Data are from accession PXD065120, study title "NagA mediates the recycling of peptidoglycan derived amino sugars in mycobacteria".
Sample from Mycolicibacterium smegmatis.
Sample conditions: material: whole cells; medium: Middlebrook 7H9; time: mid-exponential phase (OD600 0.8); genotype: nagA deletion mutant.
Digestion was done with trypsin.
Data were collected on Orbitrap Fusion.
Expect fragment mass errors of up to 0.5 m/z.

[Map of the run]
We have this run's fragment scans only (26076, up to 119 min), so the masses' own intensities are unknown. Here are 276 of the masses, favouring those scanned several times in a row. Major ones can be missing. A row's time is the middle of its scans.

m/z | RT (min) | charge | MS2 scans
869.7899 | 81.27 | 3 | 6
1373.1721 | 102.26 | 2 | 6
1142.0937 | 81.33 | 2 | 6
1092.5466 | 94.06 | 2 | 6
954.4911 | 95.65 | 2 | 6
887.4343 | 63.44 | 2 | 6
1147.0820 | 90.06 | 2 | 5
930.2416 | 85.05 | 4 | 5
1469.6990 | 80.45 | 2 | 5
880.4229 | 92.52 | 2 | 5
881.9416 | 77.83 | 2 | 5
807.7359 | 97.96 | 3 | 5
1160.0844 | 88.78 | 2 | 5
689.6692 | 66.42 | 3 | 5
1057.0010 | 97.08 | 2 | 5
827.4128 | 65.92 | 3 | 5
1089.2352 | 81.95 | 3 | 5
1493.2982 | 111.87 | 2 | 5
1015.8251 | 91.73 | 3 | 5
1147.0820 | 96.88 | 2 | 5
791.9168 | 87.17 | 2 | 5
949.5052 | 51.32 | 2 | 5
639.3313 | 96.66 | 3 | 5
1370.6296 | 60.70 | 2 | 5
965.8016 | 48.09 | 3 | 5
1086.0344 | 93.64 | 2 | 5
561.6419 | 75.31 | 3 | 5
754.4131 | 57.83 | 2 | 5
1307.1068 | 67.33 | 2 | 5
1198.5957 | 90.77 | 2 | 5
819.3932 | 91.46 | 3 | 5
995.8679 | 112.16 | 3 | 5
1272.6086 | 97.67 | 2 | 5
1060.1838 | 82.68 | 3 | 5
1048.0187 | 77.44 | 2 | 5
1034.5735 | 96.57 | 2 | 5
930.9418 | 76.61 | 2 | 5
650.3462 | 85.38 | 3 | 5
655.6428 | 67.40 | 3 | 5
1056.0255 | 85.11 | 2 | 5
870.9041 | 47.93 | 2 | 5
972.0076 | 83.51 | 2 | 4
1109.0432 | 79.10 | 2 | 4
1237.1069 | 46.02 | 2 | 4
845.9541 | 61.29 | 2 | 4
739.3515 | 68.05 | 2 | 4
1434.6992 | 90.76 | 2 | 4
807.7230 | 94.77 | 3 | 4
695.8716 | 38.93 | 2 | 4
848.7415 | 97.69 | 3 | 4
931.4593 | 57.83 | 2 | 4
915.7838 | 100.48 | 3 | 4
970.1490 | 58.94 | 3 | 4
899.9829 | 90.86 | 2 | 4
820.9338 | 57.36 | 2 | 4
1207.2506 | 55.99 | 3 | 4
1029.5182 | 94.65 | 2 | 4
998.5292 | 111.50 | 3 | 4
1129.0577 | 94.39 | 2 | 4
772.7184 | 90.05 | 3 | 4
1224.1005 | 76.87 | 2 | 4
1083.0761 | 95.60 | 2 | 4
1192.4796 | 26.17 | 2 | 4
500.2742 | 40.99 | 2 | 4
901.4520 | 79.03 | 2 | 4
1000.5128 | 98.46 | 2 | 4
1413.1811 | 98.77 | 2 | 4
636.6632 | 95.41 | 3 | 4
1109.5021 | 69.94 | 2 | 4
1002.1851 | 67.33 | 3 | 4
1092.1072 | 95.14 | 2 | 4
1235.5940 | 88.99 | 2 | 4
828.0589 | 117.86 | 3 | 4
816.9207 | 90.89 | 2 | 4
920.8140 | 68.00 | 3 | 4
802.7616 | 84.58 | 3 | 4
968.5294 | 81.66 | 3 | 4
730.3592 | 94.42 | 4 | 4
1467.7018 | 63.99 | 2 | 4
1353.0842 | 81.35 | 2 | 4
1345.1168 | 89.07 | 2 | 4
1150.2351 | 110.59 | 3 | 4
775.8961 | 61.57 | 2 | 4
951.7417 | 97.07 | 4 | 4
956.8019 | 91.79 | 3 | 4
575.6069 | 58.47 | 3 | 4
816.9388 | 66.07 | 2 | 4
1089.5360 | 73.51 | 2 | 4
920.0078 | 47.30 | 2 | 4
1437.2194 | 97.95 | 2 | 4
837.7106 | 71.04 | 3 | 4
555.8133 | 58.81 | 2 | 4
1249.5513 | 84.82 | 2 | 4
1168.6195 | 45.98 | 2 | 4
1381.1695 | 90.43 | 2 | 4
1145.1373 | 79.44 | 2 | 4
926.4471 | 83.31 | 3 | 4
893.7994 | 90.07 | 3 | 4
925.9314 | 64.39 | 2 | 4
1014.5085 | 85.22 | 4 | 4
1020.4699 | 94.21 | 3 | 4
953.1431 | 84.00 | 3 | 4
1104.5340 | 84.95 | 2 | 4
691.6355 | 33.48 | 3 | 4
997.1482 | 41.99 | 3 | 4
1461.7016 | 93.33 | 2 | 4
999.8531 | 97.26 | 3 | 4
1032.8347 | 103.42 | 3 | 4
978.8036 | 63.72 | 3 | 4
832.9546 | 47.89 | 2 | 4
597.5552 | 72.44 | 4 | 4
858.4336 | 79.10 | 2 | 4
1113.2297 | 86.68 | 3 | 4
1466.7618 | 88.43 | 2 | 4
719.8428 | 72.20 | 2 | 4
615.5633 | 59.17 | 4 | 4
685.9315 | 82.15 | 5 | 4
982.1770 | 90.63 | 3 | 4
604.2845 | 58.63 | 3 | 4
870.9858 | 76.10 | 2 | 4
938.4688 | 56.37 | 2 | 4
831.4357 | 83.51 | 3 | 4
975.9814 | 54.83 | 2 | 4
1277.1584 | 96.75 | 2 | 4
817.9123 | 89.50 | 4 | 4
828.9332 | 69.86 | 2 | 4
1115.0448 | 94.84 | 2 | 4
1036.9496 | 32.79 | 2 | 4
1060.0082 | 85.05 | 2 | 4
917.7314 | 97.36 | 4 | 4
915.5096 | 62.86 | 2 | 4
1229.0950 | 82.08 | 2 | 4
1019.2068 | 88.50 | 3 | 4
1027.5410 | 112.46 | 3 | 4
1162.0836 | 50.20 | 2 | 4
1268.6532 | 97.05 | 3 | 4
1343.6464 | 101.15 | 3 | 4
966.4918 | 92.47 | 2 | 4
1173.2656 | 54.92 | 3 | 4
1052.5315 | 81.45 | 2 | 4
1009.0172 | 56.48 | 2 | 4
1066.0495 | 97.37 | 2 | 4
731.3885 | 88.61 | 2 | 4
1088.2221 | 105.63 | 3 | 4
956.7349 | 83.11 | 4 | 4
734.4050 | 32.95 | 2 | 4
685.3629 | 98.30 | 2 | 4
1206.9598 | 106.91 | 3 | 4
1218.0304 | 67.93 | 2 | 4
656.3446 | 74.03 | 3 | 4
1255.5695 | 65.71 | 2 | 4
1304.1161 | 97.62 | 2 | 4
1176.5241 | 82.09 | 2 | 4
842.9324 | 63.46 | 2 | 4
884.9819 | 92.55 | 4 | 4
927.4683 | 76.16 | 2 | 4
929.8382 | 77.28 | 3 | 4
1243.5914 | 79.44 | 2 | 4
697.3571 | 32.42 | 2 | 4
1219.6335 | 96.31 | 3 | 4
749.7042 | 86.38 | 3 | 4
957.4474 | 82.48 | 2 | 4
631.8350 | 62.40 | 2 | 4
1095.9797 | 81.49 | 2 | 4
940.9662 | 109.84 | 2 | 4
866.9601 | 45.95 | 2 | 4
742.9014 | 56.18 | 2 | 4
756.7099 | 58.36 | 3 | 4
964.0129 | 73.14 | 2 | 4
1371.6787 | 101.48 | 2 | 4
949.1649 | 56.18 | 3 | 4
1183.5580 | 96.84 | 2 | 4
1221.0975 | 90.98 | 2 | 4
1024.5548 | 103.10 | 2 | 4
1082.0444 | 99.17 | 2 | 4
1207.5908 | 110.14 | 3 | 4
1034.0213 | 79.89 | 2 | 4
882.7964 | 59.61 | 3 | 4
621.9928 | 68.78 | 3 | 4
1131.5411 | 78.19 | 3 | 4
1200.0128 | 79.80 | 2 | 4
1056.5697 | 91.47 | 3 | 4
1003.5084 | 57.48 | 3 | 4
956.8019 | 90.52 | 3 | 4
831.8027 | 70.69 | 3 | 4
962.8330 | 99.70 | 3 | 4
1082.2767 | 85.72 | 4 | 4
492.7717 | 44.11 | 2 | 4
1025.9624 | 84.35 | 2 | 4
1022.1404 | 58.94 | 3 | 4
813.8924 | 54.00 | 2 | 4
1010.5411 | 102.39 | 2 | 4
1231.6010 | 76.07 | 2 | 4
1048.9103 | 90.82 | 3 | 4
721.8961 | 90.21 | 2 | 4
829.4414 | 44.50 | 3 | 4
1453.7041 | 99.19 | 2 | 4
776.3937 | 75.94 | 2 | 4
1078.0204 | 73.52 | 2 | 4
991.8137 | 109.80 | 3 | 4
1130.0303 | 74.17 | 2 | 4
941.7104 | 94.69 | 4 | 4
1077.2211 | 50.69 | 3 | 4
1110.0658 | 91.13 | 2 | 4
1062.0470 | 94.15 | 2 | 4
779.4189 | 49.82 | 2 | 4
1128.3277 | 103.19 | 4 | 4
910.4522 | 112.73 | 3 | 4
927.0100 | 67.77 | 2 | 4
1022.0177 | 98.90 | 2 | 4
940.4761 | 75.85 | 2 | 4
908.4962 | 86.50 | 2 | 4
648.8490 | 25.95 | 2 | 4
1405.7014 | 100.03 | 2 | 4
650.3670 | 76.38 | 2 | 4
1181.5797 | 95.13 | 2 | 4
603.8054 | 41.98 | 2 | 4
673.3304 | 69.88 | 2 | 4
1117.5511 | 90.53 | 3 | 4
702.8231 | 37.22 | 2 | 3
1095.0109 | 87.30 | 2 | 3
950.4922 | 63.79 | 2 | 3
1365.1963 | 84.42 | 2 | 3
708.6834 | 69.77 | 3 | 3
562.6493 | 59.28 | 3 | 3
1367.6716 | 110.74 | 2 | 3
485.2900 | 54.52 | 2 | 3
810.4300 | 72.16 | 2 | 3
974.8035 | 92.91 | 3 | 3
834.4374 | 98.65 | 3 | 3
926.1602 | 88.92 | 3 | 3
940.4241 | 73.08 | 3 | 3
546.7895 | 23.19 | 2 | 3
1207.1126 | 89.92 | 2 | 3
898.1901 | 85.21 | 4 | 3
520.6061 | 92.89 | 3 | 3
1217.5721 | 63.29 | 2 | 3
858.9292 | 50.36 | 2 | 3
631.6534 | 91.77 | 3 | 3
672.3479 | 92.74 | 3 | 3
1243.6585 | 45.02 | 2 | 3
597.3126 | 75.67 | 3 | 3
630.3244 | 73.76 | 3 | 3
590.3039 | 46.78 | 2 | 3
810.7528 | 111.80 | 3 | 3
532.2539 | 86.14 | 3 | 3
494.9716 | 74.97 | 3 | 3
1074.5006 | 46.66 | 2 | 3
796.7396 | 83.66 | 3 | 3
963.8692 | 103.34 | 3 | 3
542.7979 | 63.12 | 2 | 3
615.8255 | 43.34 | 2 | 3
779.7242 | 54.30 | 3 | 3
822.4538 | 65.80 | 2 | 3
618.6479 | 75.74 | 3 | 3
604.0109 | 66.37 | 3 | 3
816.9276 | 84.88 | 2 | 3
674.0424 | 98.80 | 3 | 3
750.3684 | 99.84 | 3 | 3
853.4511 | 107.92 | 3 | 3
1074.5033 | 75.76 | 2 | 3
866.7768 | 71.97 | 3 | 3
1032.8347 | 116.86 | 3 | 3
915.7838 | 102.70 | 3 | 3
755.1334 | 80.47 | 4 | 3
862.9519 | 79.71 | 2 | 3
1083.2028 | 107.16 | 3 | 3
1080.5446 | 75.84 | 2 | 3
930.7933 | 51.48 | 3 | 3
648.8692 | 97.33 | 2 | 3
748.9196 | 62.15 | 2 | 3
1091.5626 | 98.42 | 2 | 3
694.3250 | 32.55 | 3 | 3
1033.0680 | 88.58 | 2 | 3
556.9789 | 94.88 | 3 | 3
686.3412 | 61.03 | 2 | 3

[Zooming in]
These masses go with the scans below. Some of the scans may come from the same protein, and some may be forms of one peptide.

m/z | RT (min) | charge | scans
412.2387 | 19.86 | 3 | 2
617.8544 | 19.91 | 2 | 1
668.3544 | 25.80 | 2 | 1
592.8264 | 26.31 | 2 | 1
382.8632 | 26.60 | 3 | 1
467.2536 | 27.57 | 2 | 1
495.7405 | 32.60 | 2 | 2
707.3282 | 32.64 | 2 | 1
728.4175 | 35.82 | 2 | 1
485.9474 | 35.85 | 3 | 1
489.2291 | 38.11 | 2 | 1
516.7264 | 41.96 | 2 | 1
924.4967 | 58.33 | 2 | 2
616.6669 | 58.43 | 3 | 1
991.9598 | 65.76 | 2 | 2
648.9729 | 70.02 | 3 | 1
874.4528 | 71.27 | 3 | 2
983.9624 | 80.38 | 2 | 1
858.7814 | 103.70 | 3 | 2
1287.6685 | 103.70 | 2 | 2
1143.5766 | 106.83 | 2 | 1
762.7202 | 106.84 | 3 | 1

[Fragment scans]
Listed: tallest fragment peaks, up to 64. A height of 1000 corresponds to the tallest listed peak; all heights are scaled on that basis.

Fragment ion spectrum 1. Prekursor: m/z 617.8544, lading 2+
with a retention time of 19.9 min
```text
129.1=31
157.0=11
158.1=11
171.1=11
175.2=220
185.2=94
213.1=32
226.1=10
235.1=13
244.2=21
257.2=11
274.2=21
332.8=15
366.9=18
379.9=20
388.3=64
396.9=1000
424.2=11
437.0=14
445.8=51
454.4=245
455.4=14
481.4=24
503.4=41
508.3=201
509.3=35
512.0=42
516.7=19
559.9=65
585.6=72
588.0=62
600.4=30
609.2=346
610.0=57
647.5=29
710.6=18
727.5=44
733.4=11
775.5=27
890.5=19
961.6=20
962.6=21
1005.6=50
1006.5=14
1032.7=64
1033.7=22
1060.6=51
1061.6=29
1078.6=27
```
Labelled peaks: 175.2 (y1+ +R), 274.2 (y2+ +V), 508.3 (y4+ +PH), 396.9 (y6++ +KR), 454.4 (y7++ +D), 512.0 (y8++ +D), 213.1 (b2+ +VL), 727.5 (b6+), 961.6 (b8+ +PH), 1060.6 (b9+ +V), 647.5 (y5-NH3+), 775.5 (y6-NH3+), 1005.6 (y8-NH3+), 185.2 (a2+), 1032.7 (a9+), 609.2 (parent-H2O++), 509.3 (y4+ iso1), 1006.5 (y8-NH3+ iso1), 1061.6 (b9+ iso1)
Sequence: VLDDKRPHVR
Confidence: 0.99

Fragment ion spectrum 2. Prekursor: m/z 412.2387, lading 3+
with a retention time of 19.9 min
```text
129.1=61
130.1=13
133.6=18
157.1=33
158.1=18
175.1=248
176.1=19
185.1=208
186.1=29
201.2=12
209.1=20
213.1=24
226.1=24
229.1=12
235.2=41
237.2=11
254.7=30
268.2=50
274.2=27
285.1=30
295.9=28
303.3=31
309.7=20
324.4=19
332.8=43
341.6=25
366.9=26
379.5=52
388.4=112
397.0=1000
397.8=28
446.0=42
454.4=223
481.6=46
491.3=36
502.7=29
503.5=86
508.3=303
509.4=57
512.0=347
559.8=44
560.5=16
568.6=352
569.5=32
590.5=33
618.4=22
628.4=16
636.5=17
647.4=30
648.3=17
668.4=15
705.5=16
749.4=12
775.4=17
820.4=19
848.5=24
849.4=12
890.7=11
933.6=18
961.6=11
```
Same neutral mass as scan 1, at another charge and at about the same time. The peaks in common include scan 1's b2+, y1+, y2+, y4+, y6++, y7++ and y8++.
Labelled peaks: 175.1 (y1+ +R), 274.2 (y2+ +V), 508.3 (y4+ +PH), 254.7 (y4++), 332.8 (y5++ +R), 397.0 (y6++ +K), 454.4 (y7++ +D), 512.0 (y8++ +D), 568.6 (y9++ +L), 213.1 (b2+ +VL), 157.1 (y1-H2O+), 491.3 (y4-NH3+), 647.4 (y5-NH3+), 388.4 (y6-NH3++), 185.1 (a2+), 509.4 (y4+ iso1)
Sequence: VLDDKRPHVR
Confidence: 0.99

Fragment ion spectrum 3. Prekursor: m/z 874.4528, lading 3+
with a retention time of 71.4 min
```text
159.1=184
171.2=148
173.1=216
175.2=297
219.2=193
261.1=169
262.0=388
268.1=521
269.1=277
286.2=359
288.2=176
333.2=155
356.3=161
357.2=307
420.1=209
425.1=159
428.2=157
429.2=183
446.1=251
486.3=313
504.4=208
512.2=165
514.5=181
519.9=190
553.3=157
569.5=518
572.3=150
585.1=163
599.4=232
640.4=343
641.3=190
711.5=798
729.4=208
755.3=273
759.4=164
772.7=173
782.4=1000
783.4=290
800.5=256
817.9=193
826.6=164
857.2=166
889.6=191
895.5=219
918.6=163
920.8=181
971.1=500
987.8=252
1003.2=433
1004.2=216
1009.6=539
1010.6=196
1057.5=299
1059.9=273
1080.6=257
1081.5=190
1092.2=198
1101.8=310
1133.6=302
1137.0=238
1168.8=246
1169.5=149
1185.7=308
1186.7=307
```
Labelled peaks: 175.2 (y1+ +R), 512.2 (y4+ +HTV), 569.5 (y5+ +G), 640.4 (y6+ +A), 711.5 (y7+ +A), 356.3 (y7++), 782.4 (y8+ +A), 895.5 (y9+ +L), 1009.6 (y10+ +N), 1080.6 (y11+ +A), 755.3 (y16++), 889.6 (y18++ +HM), 1003.2 (y21++ +GLG), 1059.9 (y22++ +L), 1133.6 (y23++ +F), 1168.8 (y24++ +A), 173.1 (b2+ +AT), 286.2 (b3+ +I), 357.2 (b4+ +A), 504.4 (b5+ +F), 1169.5 (b12+), 920.8 (b19++), 486.3 (b5-H2O+), 599.4 (b6-H2O+), 826.6 (b9-H2O+), 641.3 (y6+ iso1), 783.4 (y8+ iso1), 1010.6 (y10+ iso1), 1081.5 (y11+ iso1)
Sequence: ATIAFLGLGHMGGPM[Oxidation]AANLAAAGHTVR
Confidence: 0.90
Not ruled out: ATIAFLGLGHM[Oxidation]GGPMAANLAAAGHTVR 0.10

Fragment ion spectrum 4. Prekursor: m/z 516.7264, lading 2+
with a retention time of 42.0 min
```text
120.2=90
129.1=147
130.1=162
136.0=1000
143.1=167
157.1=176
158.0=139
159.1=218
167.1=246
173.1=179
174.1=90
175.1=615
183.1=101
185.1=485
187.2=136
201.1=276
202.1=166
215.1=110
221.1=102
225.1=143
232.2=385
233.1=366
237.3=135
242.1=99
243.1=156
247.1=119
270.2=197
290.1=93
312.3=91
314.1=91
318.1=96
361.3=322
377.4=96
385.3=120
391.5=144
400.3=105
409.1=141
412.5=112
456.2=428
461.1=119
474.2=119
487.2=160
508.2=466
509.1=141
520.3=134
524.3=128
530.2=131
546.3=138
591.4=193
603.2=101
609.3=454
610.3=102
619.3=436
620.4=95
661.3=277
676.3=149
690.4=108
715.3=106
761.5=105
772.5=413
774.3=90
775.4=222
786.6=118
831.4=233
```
Labelled peaks: 175.1 (y1+ +R), 290.1 (y2+ +D), 361.3 (y3+ +A), 609.3 (y5+ +TF), 772.5 (y6+ +Y), 157.1 (y1-H2O+), 243.1 (b2-H2O+), 120.2 (immonium F), 136.0 (immonium Y), 610.3 (y5+ iso1)
Sequence: EMYTFADR
Confidence: 0.99

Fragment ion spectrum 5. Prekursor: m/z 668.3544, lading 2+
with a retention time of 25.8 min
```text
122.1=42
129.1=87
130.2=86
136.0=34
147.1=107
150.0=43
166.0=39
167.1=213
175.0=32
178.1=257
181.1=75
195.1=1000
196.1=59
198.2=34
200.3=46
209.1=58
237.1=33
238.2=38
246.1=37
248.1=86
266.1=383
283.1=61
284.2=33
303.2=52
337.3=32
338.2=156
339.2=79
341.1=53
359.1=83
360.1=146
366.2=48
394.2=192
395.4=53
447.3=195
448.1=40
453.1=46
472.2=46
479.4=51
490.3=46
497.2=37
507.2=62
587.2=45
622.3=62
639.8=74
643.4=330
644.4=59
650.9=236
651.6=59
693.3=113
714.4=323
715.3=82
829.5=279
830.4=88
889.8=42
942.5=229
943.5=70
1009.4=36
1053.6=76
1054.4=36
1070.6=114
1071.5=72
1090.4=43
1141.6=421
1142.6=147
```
Labelled peaks: 147.1 (y1+ +K), 246.1 (y2+ +V), 303.2 (y3+ +G), 360.1 (y4+ +G), 447.3 (y5+ +S), 643.4 (y7+ +PV), 714.4 (y8+ +A), 829.5 (y9+ +D), 942.5 (y10+ +L), 1070.6 (y11+ +Q), 1141.6 (y12+ +A), 639.8 (y13++ +H), 195.1 (b2+ +GH), 266.1 (b3+ +A), 394.2 (b4+ +Q), 507.2 (b5+ +L), 622.3 (b6+ +D), 693.3 (b7+ +A), 1090.4 (b12+), 129.1 (y1-H2O+), 1053.6 (y11-NH3+), 178.1 (b2-NH3+), 248.1 (b3-H2O+), 490.3 (b5-NH3+), 167.1 (a2+), 238.2 (a3+), 366.2 (a4+), 395.4 (b4+ iso1), 448.1 (y5+ iso1), 644.4 (y7+ iso1), 715.3 (y8+ iso1), 830.4 (y9+ iso1), 943.5 (y10+ iso1), 1054.4 (y11-NH3+ iso1), 1071.5 (y11+ iso1), 1142.6 (y12+ iso1)
Sequence: GHAQLDAPVSGGVK
Confidence: 0.99

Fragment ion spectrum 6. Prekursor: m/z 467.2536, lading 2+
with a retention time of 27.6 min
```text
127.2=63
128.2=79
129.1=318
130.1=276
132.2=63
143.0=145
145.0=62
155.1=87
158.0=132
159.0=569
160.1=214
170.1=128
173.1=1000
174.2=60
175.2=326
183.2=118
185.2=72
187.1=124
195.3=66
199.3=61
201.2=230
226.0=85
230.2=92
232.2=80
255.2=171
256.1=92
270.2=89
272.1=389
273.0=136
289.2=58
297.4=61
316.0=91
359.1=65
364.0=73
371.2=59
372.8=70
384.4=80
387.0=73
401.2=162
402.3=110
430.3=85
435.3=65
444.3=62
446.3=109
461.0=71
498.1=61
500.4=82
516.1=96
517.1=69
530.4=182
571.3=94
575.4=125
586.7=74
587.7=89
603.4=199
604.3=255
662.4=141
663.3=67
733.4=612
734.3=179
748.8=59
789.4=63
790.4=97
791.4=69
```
Labelled peaks: 175.2 (y1+ +R), 446.3 (y4+ +IAS), 575.4 (y5+ +E), 662.4 (y6+ +S), 733.4 (y7+ +A), 201.2 (b2+ +TV), 272.1 (b3+ +A), 183.2 (b2-H2O+), 173.1 (a2+), 663.3 (y6+ iso1), 734.3 (y7+ iso1)
Sequence: TVASEIASR
Confidence: 0.99

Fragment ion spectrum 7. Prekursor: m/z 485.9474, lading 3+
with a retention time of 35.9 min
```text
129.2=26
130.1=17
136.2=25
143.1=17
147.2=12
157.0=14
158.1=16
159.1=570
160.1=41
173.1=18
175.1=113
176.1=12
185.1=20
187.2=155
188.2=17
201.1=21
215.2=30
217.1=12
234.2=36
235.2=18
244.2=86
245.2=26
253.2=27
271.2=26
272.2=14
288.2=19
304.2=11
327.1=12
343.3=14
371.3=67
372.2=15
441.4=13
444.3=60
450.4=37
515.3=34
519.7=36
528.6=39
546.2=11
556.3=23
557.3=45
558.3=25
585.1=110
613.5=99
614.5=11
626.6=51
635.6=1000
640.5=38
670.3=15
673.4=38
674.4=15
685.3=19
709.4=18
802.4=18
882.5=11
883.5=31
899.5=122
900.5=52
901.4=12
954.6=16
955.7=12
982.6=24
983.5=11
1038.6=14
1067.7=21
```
Labelled peaks: 175.1 (y1+ +R), 444.3 (y4+ +GVI), 515.3 (y5+ +A), 673.4 (y7+ +GT), 802.4 (y8+ +E), 899.5 (y9+ +P), 450.4 (y9++), 528.6 (y10++ +R), 635.6 (y12++ +TL), 187.2 (b2+ +SV), 557.3 (b5+ +TLR), 159.1 (a2+), 585.1 (y11++ or b12++), 674.4 (y7+ iso1), 900.5 (y9+ iso1)
Sequence: SVTLRPEGTAGVIR
Confidence: 0.99

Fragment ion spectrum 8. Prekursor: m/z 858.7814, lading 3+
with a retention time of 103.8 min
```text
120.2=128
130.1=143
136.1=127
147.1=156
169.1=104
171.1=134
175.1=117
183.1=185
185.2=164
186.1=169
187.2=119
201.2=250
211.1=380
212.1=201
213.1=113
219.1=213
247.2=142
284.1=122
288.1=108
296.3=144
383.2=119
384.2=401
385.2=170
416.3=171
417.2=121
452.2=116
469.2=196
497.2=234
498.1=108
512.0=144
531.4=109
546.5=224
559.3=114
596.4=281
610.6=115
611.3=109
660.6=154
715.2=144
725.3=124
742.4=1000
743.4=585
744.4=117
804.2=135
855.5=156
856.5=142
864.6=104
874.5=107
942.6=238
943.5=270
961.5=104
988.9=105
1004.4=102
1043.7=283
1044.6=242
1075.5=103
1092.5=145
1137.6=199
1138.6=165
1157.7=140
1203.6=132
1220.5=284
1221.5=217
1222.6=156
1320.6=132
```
Labelled peaks: 147.1 (y1+ +K), 531.4 (y5+), 742.4 (y7+ +PN), 855.5 (y8+ +L), 942.6 (y9+ +S), 1043.7 (y10+ +T), 247.2 (b2+ +VF), 1220.5 (b13+), 660.6 (b14++ +V), 130.1 (y1-NH3+), 219.1 (a2+), 120.2 (immonium F), 743.4 (y7+ iso1), 1221.5 (b13+ iso1)
Sequence: VFGTGAEAASEAEVVITSLPNGDIVK
Confidence: 0.90

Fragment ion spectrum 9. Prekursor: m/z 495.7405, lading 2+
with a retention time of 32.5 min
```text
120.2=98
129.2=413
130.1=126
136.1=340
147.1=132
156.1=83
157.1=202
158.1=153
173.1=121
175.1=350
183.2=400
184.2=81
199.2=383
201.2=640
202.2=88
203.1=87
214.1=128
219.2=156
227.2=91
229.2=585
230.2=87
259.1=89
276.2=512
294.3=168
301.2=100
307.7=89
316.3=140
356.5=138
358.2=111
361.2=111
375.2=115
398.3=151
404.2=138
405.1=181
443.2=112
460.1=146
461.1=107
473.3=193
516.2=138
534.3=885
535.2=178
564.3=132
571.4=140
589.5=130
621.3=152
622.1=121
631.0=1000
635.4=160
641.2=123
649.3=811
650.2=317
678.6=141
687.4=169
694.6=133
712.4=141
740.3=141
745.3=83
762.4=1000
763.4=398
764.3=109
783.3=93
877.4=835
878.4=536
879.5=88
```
Labelled peaks: 175.1 (y1+ +R), 276.2 (y2+ +T), 405.1 (y3+ +E), 534.3 (y4+ +E), 649.3 (y5+ +D), 762.4 (y6+ +L), 877.4 (y7+ +D), 229.2 (b2+ +LD), 157.1 (y1-H2O+), 516.2 (y4-H2O+), 745.3 (y6-NH3+), 201.2 (a2+), 535.2 (y4+ iso1), 650.2 (y5+ iso1), 763.4 (y6+ iso1), 878.4 (y7+ iso1)
Sequence: LDLDEETR
Confidence: 0.99

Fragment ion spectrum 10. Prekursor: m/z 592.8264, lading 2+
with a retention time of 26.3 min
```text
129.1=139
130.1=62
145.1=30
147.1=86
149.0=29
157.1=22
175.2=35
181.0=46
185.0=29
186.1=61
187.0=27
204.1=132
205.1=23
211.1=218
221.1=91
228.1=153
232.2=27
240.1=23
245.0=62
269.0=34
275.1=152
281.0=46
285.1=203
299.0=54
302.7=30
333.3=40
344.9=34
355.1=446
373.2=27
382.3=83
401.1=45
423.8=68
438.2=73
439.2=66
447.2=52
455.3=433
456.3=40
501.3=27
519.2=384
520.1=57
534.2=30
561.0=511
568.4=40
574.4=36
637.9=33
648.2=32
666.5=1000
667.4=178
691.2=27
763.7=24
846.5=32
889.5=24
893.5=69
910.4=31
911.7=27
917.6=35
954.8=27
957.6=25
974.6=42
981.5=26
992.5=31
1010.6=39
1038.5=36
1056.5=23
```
Labelled peaks: 147.1 (y1+ +K), 204.1 (y2+ +G), 275.1 (y3+ +A), 519.2 (y5+ +PM[Oxidation]), 957.6 (y9+), 228.1 (b2+ +AR), 666.5 (b6+), 382.3 (b7++ +P), 910.4 (b8+ +M[Oxidation]), 981.5 (b9+ +A), 1038.5 (b10+ +G), 129.1 (y1-H2O+), 186.1 (y2-H2O+), 501.3 (y5-H2O+), 211.1 (b2-NH3+), 893.5 (b8-NH3+), 1010.6 (a10+), 520.1 (y5+ iso1), 667.4 (b6+ iso1)
Sequence: ARPILDPM[Oxidation]AGK
Confidence: 0.99

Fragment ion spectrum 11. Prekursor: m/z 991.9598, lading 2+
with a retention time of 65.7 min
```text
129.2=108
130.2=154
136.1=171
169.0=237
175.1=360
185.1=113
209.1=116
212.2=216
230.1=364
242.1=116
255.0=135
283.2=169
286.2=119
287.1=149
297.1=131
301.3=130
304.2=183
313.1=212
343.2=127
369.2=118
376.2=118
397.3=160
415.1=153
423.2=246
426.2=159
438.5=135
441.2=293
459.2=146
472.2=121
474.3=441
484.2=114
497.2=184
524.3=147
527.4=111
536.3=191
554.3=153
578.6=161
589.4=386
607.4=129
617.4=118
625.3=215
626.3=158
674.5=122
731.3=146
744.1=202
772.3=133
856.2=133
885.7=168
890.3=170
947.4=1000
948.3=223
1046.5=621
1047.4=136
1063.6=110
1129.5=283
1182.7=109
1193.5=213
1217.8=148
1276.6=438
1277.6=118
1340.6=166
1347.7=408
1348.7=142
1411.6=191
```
Labelled peaks: 175.1 (y1+ +R), 304.2 (y2+ +E), 474.3 (y4+ +AV), 589.4 (y5+ +D), 890.3 (y8+ +GED), 947.4 (y9+ +G), 1046.5 (y10+ +V), 1193.5 (y11+ +M[Oxidation]), 1340.6 (y12+ +F), 1411.6 (y13+ +A), 129.2 (b2+ +GA), 230.1 (b3+ +T), 301.3 (b4+ +A), 459.2 (b6+ +GT), 286.2 (y2-H2O+), 287.1 (y2-NH3+), 212.2 (b3-H2O+), 283.2 (b4-H2O+), 441.2 (b6-H2O+), 554.3 (b7-H2O+), 625.3 (b8-H2O+), 772.3 (b9-H2O+), 948.3 (y9+ iso1), 1047.4 (y10+ iso1)
Sequence: GATAGTLAFM[Oxidation]VGGEDDAVER
Confidence: 0.99

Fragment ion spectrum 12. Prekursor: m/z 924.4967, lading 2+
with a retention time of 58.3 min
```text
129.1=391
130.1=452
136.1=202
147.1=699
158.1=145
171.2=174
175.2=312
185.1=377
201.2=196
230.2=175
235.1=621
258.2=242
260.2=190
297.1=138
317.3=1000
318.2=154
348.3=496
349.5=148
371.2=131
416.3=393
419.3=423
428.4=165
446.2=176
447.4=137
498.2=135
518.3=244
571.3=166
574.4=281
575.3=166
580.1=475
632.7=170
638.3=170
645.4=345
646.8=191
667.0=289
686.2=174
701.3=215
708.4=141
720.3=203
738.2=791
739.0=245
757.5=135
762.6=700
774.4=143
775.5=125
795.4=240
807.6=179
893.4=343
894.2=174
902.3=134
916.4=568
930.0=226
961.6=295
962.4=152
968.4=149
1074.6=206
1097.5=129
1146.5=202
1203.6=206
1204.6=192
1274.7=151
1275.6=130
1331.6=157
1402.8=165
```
Labelled peaks: 147.1 (y1+ +K), 260.2 (y2+ +L), 317.3 (y3+ +G), 416.3 (y4+ +V), 574.4 (y6+ +GT), 645.4 (y7+ +A), 774.4 (y8+ +E), 580.1 (y11++ +RDI), 701.3 (y14++ +AGD), 807.6 (y16++ +LV), 235.1 (b2+ +YA), 348.3 (b3+ +L), 518.3 (b5+ +VA), 575.3 (b6+ +G), 961.6 (b9+ +DRD), 1074.6 (b10+ +I), 1203.6 (b11+ +E), 1274.7 (b12+ +A), 1331.6 (b13+ +G), 129.1 (y1-H2O+), 130.1 (y1-NH3+), 419.3 (a4+), 757.5 (y8-NH3+ or b15-H2O++), 916.4 (parent-NH3++), 1204.6 (b11+ iso1), 1275.6 (b12+ iso1)
Sequence: YALVAGDRDIEAGTVGLK
Confidence: 0.99

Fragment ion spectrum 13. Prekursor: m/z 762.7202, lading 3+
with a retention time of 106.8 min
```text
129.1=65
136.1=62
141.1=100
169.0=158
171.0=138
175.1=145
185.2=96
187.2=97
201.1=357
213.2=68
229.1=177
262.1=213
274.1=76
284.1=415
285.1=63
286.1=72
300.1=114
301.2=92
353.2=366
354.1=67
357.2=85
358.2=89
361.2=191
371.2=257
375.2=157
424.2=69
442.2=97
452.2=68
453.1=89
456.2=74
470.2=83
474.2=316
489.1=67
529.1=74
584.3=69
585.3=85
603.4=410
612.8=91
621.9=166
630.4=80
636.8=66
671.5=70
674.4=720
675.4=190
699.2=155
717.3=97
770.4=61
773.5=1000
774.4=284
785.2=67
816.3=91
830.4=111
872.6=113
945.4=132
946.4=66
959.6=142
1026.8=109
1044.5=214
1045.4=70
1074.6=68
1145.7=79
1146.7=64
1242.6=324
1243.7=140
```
Labelled peaks: 175.1 (y1+ +R), 262.1 (y2+ +S), 375.2 (y3+ +L), 603.4 (y5+ +EV), 674.4 (y6+ +A), 773.5 (y7+ +V), 872.6 (y8+ +V), 959.6 (y9+ +S), 1074.6 (y10+ +D), 1145.7 (y11+ +A), 1242.6 (y12+ +P), 621.9 (y12++), 671.5 (y13++ +V), 229.1 (b2+ +DL), 717.3 (b7+), 830.4 (b8+ +I), 945.4 (b9+ +D), 1044.5 (b10+ +V), 357.2 (y3-H2O+), 358.2 (y3-NH3+), 585.3 (y5-H2O+), 699.2 (b7-H2O+), 201.1 (a2+), 474.2 (b5+ or y4+), 675.4 (y6+ iso1), 774.4 (y7+ iso1), 946.4 (b9+ iso1), 1045.4 (b10+ iso1), 1146.7 (y11+ iso1), 1243.7 (y12+ iso1)
Sequence: DLSTGDQIDVPADSVVAEVLSR
Confidence: 0.99

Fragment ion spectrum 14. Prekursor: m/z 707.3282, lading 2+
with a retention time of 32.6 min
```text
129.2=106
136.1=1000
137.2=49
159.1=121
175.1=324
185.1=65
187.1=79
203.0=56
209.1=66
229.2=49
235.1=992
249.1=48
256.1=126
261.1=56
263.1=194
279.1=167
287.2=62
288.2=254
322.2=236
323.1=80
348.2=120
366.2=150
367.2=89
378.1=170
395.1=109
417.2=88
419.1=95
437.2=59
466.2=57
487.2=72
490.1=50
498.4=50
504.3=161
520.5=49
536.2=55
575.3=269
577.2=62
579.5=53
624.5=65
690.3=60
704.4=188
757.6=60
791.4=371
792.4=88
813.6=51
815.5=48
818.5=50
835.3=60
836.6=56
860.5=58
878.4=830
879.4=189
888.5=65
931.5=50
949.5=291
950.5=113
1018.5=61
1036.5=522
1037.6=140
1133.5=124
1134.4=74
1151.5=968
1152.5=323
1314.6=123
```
Labelled peaks: 175.1 (y1+ +R), 288.2 (y2+ +L), 417.2 (y3+ +E), 504.3 (y4+ +S), 575.3 (y5+ +A), 704.4 (y6+ +E), 791.4 (y7+ +S), 878.4 (y8+ +S), 949.5 (y9+ +A), 1036.5 (y10+ +S), 1151.5 (y11+ +D), 1314.6 (y12+ +Y), 263.1 (b2+ +VY), 378.1 (b3+ +D), 536.2 (b5+ +SA), 487.2 (y4-NH3+), 860.5 (y8-H2O+), 931.5 (y9-H2O+), 466.2 (y9-H2O++), 1018.5 (y10-H2O+), 1133.5 (y11-H2O+), 235.1 (a2+), 437.2 (a4+), 136.1 (immonium Y), 792.4 (y7+ iso1), 879.4 (y8+ iso1), 950.5 (y9+ iso1), 1037.6 (y10+ iso1), 1152.5 (y11+ iso1)
Sequence: VYDSASSEASELR
Confidence: 0.99

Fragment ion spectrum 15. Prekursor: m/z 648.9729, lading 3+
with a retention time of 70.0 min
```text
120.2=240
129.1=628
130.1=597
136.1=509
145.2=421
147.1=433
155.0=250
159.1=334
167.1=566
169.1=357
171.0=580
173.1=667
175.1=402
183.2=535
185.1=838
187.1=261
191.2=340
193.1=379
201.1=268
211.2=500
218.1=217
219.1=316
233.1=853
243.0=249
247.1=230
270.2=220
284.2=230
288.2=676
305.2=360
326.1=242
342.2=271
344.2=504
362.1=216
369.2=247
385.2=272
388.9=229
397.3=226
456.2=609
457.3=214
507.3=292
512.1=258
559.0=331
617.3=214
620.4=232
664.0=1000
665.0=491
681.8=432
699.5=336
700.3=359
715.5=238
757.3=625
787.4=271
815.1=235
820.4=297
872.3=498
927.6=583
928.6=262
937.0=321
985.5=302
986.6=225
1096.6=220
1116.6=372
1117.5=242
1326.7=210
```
Labelled peaks: 147.1 (y1+ +K), 218.1 (y2+ +A), 305.2 (y3+ +S), 507.3 (y5+ +SD), 620.4 (y6+ +L), 872.3 (y8+ +DH), 985.5 (y9+ +L), 1116.6 (y10+ +M), 559.0 (y10++), 1326.7 (y12+ +PL), 664.0 (y12++), 699.5 (y13++ +A), 362.1 (b3+ +EMT), 129.1 (y1-H2O+), 201.1 (y2-NH3+), 243.0 (b2-H2O+), 344.2 (b3-H2O+), 233.1 (a2+), 757.3 (y7+ or y14++), 986.6 (y9+ iso1), 1117.5 (y10+ iso1)
Sequence: EMTADAPLMLDHLSDSAK
Confidence: 0.99

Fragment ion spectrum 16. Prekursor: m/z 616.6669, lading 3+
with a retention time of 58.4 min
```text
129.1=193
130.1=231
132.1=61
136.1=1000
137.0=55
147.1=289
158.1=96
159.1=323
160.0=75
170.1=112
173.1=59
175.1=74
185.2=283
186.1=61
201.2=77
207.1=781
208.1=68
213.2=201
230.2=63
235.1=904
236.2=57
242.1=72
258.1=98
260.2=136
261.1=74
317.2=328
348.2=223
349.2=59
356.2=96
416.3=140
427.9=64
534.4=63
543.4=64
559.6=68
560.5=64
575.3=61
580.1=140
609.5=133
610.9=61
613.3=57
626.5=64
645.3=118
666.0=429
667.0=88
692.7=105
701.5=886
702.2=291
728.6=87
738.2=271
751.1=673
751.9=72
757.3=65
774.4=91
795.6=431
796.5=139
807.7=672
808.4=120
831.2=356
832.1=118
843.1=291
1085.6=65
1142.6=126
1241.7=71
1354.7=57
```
Same neutral mass as scan 12, at another charge and at about the same time. Shared peaks include that scan's y2+, y3+, y4+, y7+, y8+, y11++, y14++ and y16++.
Labelled peaks: 147.1 (y1+ +K), 260.2 (y2+ +L), 317.2 (y3+ +G), 159.1 (y3++), 416.3 (y4+ +V), 645.3 (y7+ +AGT), 774.4 (y8+ +E), 580.1 (y11++ +RDI), 666.0 (y13++ +GD), 701.5 (y14++ +A), 751.1 (y15++ +V), 807.7 (y16++ +L), 843.1 (y17++ +A), 235.1 (b2+ +YA), 348.2 (b3+ +L), 575.3 (b6+ +VAG), 129.1 (y1-H2O+), 130.1 (y1-NH3+), 207.1 (a2+), 610.9 (parent-H2O+++), 136.1 (immonium Y)
Sequence: YALVAGDRDIEAGTVGLK
Confidence: 0.99

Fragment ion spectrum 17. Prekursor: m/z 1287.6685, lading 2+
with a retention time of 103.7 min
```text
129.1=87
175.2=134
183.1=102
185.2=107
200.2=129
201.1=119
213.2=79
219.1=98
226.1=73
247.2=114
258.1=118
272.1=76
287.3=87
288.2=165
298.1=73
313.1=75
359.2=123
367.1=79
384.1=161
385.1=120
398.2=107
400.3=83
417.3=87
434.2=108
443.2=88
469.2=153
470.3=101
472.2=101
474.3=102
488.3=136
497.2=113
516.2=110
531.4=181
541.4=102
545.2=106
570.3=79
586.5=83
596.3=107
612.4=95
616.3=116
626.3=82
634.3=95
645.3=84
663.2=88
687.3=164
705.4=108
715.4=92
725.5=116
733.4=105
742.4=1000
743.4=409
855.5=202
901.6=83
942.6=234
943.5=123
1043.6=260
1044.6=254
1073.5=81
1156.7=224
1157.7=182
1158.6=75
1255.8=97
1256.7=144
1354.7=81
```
The same neutral mass as scan 8, in a different charge state and at about the same time. The peaks in common include scan 8's b2+, y5+, y7+, y8+, y9+ and y10+.
Labelled peaks: 359.2 (y3+ +IVK), 474.3 (y4+ +D), 531.4 (y5+ +G), 645.3 (y6+ +N), 742.4 (y7+ +P), 855.5 (y8+ +L), 942.6 (y9+ +S), 1043.6 (y10+ +T), 1156.7 (y11+ +I), 1255.8 (y12+ +V), 1354.7 (y13+ +V), 247.2 (b2+ +VF), 733.4 (b8+), 129.1 (y1-H2O+), 715.4 (b8-H2O+), 1073.5 (b12-H2O+), 219.1 (a2+), 434.2 (a5+), 634.3 (a7+), 705.4 (a8+), 743.4 (y7+ iso1), 943.5 (y9+ iso1), 1157.7 (y11+ iso1)
Sequence: VFGTGAEAASEAEVVITSLPNGDIVK
Confidence: 0.99

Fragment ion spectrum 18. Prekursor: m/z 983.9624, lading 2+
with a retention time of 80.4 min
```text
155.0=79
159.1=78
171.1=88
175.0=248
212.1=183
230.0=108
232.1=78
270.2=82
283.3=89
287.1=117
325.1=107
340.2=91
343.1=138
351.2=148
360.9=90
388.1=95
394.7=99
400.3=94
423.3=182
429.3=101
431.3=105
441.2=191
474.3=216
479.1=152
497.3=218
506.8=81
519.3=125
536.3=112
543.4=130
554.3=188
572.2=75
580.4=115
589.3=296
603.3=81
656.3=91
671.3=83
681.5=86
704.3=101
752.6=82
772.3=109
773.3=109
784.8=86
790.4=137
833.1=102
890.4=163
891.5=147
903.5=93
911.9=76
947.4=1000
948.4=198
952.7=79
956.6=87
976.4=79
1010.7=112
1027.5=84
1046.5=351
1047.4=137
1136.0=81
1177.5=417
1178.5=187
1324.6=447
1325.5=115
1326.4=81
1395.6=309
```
Against scan 11, this peptide measures about 15.99 Da lighter. Recurring here: that scan's b3+, y1+, y4+, y5+, y8+, y9+ and y10+. Shifted by that mass: that scan's y11+ to 1177.5, y12+ to 1324.6, y13+ to 1395.6.
Labelled peaks: 175.0 (y1+ +R), 474.3 (y4+ +AVE), 589.3 (y5+ +D), 704.3 (y6+ +D), 890.4 (y8+ +GE), 947.4 (y9+ +G), 1046.5 (y10+ +V), 1177.5 (y11+ +M), 1324.6 (y12+ +F), 1395.6 (y13+ +A), 230.0 (b3+ +GAT), 790.4 (b9+), 287.1 (y2-NH3+), 212.1 (b3-H2O+), 340.2 (b5-H2O+), 441.2 (b6-H2O+), 554.3 (b7-H2O+), 903.5 (b10-H2O+), 431.3 (a6+), 948.4 (y9+ iso1), 1047.4 (y10+ iso1), 1178.5 (y11+ iso1), 1325.5 (y12+ iso1)
Sequence: GATAGTLAFMVGGEDDAVER
Confidence: 0.99

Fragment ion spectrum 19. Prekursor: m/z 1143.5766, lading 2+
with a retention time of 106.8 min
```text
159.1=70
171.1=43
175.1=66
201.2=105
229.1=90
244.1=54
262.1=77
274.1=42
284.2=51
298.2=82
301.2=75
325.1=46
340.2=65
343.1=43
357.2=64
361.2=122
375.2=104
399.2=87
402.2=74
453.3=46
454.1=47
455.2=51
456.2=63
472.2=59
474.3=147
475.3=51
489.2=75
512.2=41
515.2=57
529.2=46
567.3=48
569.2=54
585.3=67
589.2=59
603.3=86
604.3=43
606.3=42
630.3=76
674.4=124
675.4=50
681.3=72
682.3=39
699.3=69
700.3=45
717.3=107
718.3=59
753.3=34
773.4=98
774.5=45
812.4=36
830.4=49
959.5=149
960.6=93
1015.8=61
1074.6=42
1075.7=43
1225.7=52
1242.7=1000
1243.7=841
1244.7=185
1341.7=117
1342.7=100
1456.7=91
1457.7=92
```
The same neutral mass as scan 13, in a different charge state and at about the same time. Recurring here: that scan's y2+, y3+, y5+, y6+, y7+, y9+, y10+ and y12+.
Labelled peaks: 175.1 (y1+ +R), 262.1 (y2+ +S), 375.2 (y3+ +L), 603.3 (y5+ +EV), 674.4 (y6+ +A), 773.4 (y7+ +V), 959.5 (y9+ +SV), 1074.6 (y10+ +D), 1242.7 (y12+ +PA), 1341.7 (y13+ +V), 1456.7 (y14+ +D), 229.1 (b2+ +DL), 589.2 (b6+), 717.3 (b7+ +Q), 830.4 (b8+ +I), 244.1 (y2-H2O+), 357.2 (y3-H2O+), 585.3 (y5-H2O+), 1225.7 (y12-NH3+), 298.2 (b3-H2O+), 399.2 (b4-H2O+), 456.2 (b5-H2O+), 699.3 (b7-H2O+), 812.4 (b8-H2O+), 201.2 (a2+), 474.3 (y4+ or b5+), 604.3 (y5+ iso1), 675.4 (y6+ iso1), 718.3 (b7+ iso1), 774.5 (y7+ iso1), 960.6 (y9+ iso1), 1243.7 (y12+ iso1), 1342.7 (y13+ iso1), 1457.7 (y14+ iso1)
Sequence: DLSTGDQIDVPADSVVAEVLSR
Confidence: 0.99

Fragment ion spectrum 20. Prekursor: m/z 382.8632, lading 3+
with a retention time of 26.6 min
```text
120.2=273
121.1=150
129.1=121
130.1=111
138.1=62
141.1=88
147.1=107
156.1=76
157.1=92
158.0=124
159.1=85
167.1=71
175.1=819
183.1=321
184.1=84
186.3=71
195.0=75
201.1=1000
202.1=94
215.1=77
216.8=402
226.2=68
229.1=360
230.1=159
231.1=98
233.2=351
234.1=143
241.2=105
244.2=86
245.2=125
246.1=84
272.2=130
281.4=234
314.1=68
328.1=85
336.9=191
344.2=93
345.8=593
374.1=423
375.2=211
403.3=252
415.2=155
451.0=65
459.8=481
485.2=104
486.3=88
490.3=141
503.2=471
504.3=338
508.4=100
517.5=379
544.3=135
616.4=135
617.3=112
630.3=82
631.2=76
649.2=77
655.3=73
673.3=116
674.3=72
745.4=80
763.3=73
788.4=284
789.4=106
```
Labelled peaks: 175.1 (y1+ +R), 216.8 (y3++ +TR), 281.4 (y4++ +E), 345.8 (y5++ +E), 403.3 (y6++ +D), 459.8 (y7++ +L), 517.5 (y8++ +D), 157.1 (y1-H2O+), 415.2 (y3-NH3+), 201.1 (a2+), 229.1 (b2+ or b4++)
Sequence: LDLDEETRR
Confidence: 0.99

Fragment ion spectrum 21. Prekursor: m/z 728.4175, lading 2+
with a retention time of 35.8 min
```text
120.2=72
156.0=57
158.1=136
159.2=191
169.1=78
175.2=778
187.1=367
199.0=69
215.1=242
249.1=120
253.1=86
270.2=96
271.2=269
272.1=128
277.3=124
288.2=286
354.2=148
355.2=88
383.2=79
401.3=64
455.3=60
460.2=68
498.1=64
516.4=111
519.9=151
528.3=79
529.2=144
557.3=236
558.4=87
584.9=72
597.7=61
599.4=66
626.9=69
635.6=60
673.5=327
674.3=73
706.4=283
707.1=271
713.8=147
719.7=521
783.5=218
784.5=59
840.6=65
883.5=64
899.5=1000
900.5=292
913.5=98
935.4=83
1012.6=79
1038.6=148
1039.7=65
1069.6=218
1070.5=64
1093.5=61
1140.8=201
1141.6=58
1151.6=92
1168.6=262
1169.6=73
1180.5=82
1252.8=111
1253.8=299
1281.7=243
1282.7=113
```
Same neutral mass as scan 7, at another charge and at about the same time. The peaks in common include that scan's b2+, b5+, y1+, y7+, y9+, y10++ and y12++.
Labelled peaks: 175.2 (y1+ +R), 673.5 (y7+), 899.5 (y9+ +PE), 528.3 (y10++ +R), 635.6 (y12++ +TL), 187.1 (b2+ +SV), 401.3 (b4+ +TL), 557.3 (b5+ +R), 783.5 (b7+ +PE), 840.6 (b8+ +G), 1012.6 (b10+ +TA), 1069.6 (b11+ +G), 1281.7 (b13+ +VI), 158.1 (y1-NH3+), 599.4 (y6-NH3+), 1038.6 (y10-NH3+), 1252.8 (y12-NH3+), 169.1 (b2-H2O+), 383.2 (b4-H2O+), 1151.6 (b12-NH3+), 159.2 (a2+), 913.5 (a9+), 270.2 (y2-H2O+ or b3-H2O+), 271.2 (y2-NH3+ or b3-NH3+), 288.2 (b3+ or y2+), 1168.6 (y11+ or b12+), 719.7 (parent-H2O++), 558.4 (b5+ iso1), 674.3 (y7+ iso1), 900.5 (y9+ iso1), 1039.7 (y10-NH3+ iso1), 1070.5 (b11+ iso1), 1282.7 (b13+ iso1)
Sequence: SVTLRPEGTAGVIR
Confidence: 0.99

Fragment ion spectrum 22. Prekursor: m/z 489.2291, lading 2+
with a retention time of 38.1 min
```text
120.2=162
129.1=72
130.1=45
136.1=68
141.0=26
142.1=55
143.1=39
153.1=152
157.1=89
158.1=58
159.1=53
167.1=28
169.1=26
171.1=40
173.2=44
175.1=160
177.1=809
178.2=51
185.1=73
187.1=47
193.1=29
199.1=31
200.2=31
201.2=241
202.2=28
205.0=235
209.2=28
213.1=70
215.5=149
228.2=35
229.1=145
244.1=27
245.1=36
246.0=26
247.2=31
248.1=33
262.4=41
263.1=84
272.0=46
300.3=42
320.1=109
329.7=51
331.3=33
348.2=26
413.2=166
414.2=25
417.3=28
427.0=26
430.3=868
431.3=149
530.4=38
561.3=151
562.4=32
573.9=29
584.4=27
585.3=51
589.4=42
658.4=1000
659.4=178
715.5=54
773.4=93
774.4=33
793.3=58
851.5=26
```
Labelled peaks: 175.1 (y1+ +R), 430.3 (y4+ +PAS), 561.3 (y5+ +M), 658.4 (y6+ +P), 329.7 (y6++), 773.4 (y7+ +D), 205.0 (b2+ +GF), 320.1 (b3+ +D), 417.3 (b4+ +P), 157.1 (y1-H2O+), 413.2 (y4-NH3+), 187.1 (b2-H2O+), 177.1 (a2+), 120.2 (immonium F), 414.2 (y4-NH3+ iso1), 431.3 (y4+ iso1), 562.4 (y5+ iso1), 659.4 (y6+ iso1), 774.4 (y7+ iso1)
Sequence: GFDPMPASR
Confidence: 0.99

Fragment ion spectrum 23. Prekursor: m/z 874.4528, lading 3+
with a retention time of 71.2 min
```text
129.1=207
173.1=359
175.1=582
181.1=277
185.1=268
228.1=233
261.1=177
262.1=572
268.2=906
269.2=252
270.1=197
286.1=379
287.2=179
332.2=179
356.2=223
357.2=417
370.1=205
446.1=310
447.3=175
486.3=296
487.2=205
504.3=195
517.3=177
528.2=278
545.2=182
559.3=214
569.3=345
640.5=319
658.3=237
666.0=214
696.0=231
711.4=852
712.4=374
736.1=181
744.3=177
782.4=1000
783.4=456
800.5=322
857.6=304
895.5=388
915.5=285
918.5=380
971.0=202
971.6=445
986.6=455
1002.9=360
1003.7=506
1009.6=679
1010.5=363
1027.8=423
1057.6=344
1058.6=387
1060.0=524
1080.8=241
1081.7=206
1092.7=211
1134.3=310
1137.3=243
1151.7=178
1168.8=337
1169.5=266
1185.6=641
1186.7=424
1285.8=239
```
The same precursor as scan 3 and at about the same time. Shared peaks include that scan's y7+, y7++, y8+, y9+, y10+, y21++, y22++ and y24++.
Labelled peaks: 175.1 (y1+ +R), 569.3 (y5+), 640.5 (y6+ +A), 711.4 (y7+ +A), 356.2 (y7++), 782.4 (y8+ +A), 895.5 (y9+ +L), 1009.6 (y10+ +N), 1151.7 (y12+ +AA), 1002.9 (y21++), 1060.0 (y22++ +L), 1168.8 (y24++ +AF), 173.1 (b2+ +AT), 286.1 (b3+ +I), 357.2 (b4+ +A), 504.3 (b5+ +F), 1169.5 (b12+), 736.1 (b15++ +GPM[Oxidation]), 486.3 (b5-H2O+), 712.4 (y7+ iso1), 783.4 (y8+ iso1), 1010.5 (y10+ iso1)
Sequence: ATIAFLGLGHMGGPM[Oxidation]AANLAAAGHTVR
Confidence: 0.55
Not ruled out: ATIAFLGLGHM[Oxidation]GGPMAANLAAAGHTVR 0.40

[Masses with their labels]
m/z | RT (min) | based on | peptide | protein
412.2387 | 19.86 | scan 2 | VLDDKRPHVR | hisS
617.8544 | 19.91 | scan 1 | VLDDKRPHVR | hisS
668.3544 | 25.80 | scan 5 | GHAQLDAPVSGGVK | mmsB
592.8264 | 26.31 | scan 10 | ARPILDPM[Oxidation]AGK | mmsB
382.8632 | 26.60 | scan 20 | LDLDEETRR | hisS
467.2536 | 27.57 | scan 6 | TVASEIASR | 6-phosphogluconate dehydrogenase NAD-binding (3-hydroxyisobutyrate dehydrogenase) (I7G4F3)
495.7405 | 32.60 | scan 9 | LDLDEETR | hisS
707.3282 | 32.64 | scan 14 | VYDSASSEASELR | Uncharacterized protein (I7FMW9)
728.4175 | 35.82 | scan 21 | SVTLRPEGTAGVIR | hisS
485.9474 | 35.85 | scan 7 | SVTLRPEGTAGVIR | hisS
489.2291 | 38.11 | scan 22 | GFDPMPASR | mmsB
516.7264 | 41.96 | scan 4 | EMYTFADR | hisS
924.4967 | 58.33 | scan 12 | YALVAGDRDIEAGTVGLK | hisS
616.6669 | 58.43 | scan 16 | YALVAGDRDIEAGTVGLK | hisS
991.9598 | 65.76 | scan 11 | GATAGTLAFM[Oxidation]VGGEDDAVER | mmsB
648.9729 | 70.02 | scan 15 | EMTADAPLMLDHLSDSAK | hisS
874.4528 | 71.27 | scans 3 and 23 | ATIAFLGLGHMGGPM[Oxidation]AANLAAAGHTVR (site uncertain) | mmsB
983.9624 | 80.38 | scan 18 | GATAGTLAFMVGGEDDAVER | mmsB
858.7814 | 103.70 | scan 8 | VFGTGAEAASEAEVVITSLPNGDIVK | mmsB
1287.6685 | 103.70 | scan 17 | VFGTGAEAASEAEVVITSLPNGDIVK | mmsB
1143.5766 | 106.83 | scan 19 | DLSTGDQIDVPADSVVAEVLSR | hisS
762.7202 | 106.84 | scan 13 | DLSTGDQIDVPADSVVAEVLSR | hisS

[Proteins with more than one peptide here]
- Scans 1, 2, 4, 7, 9, 12, 13, 15, 16, 19, 20 and 21: 8 peptides of Histidine--tRNA ligase (hisS, A0QWK7). These scans cover residues 71-78, 82-95, 193-201, 210-237 and 384-423 of its 426 residues.
- Scans 3, 5, 8, 10, 11, 17, 18, 22 and 23: 6 peptides of 3-hydroxyisobutyrate dehydrogenase (mmsB, A0QSJ0). These scans cover residues 2-37, 47-72 and 110-154 of its 290 residues.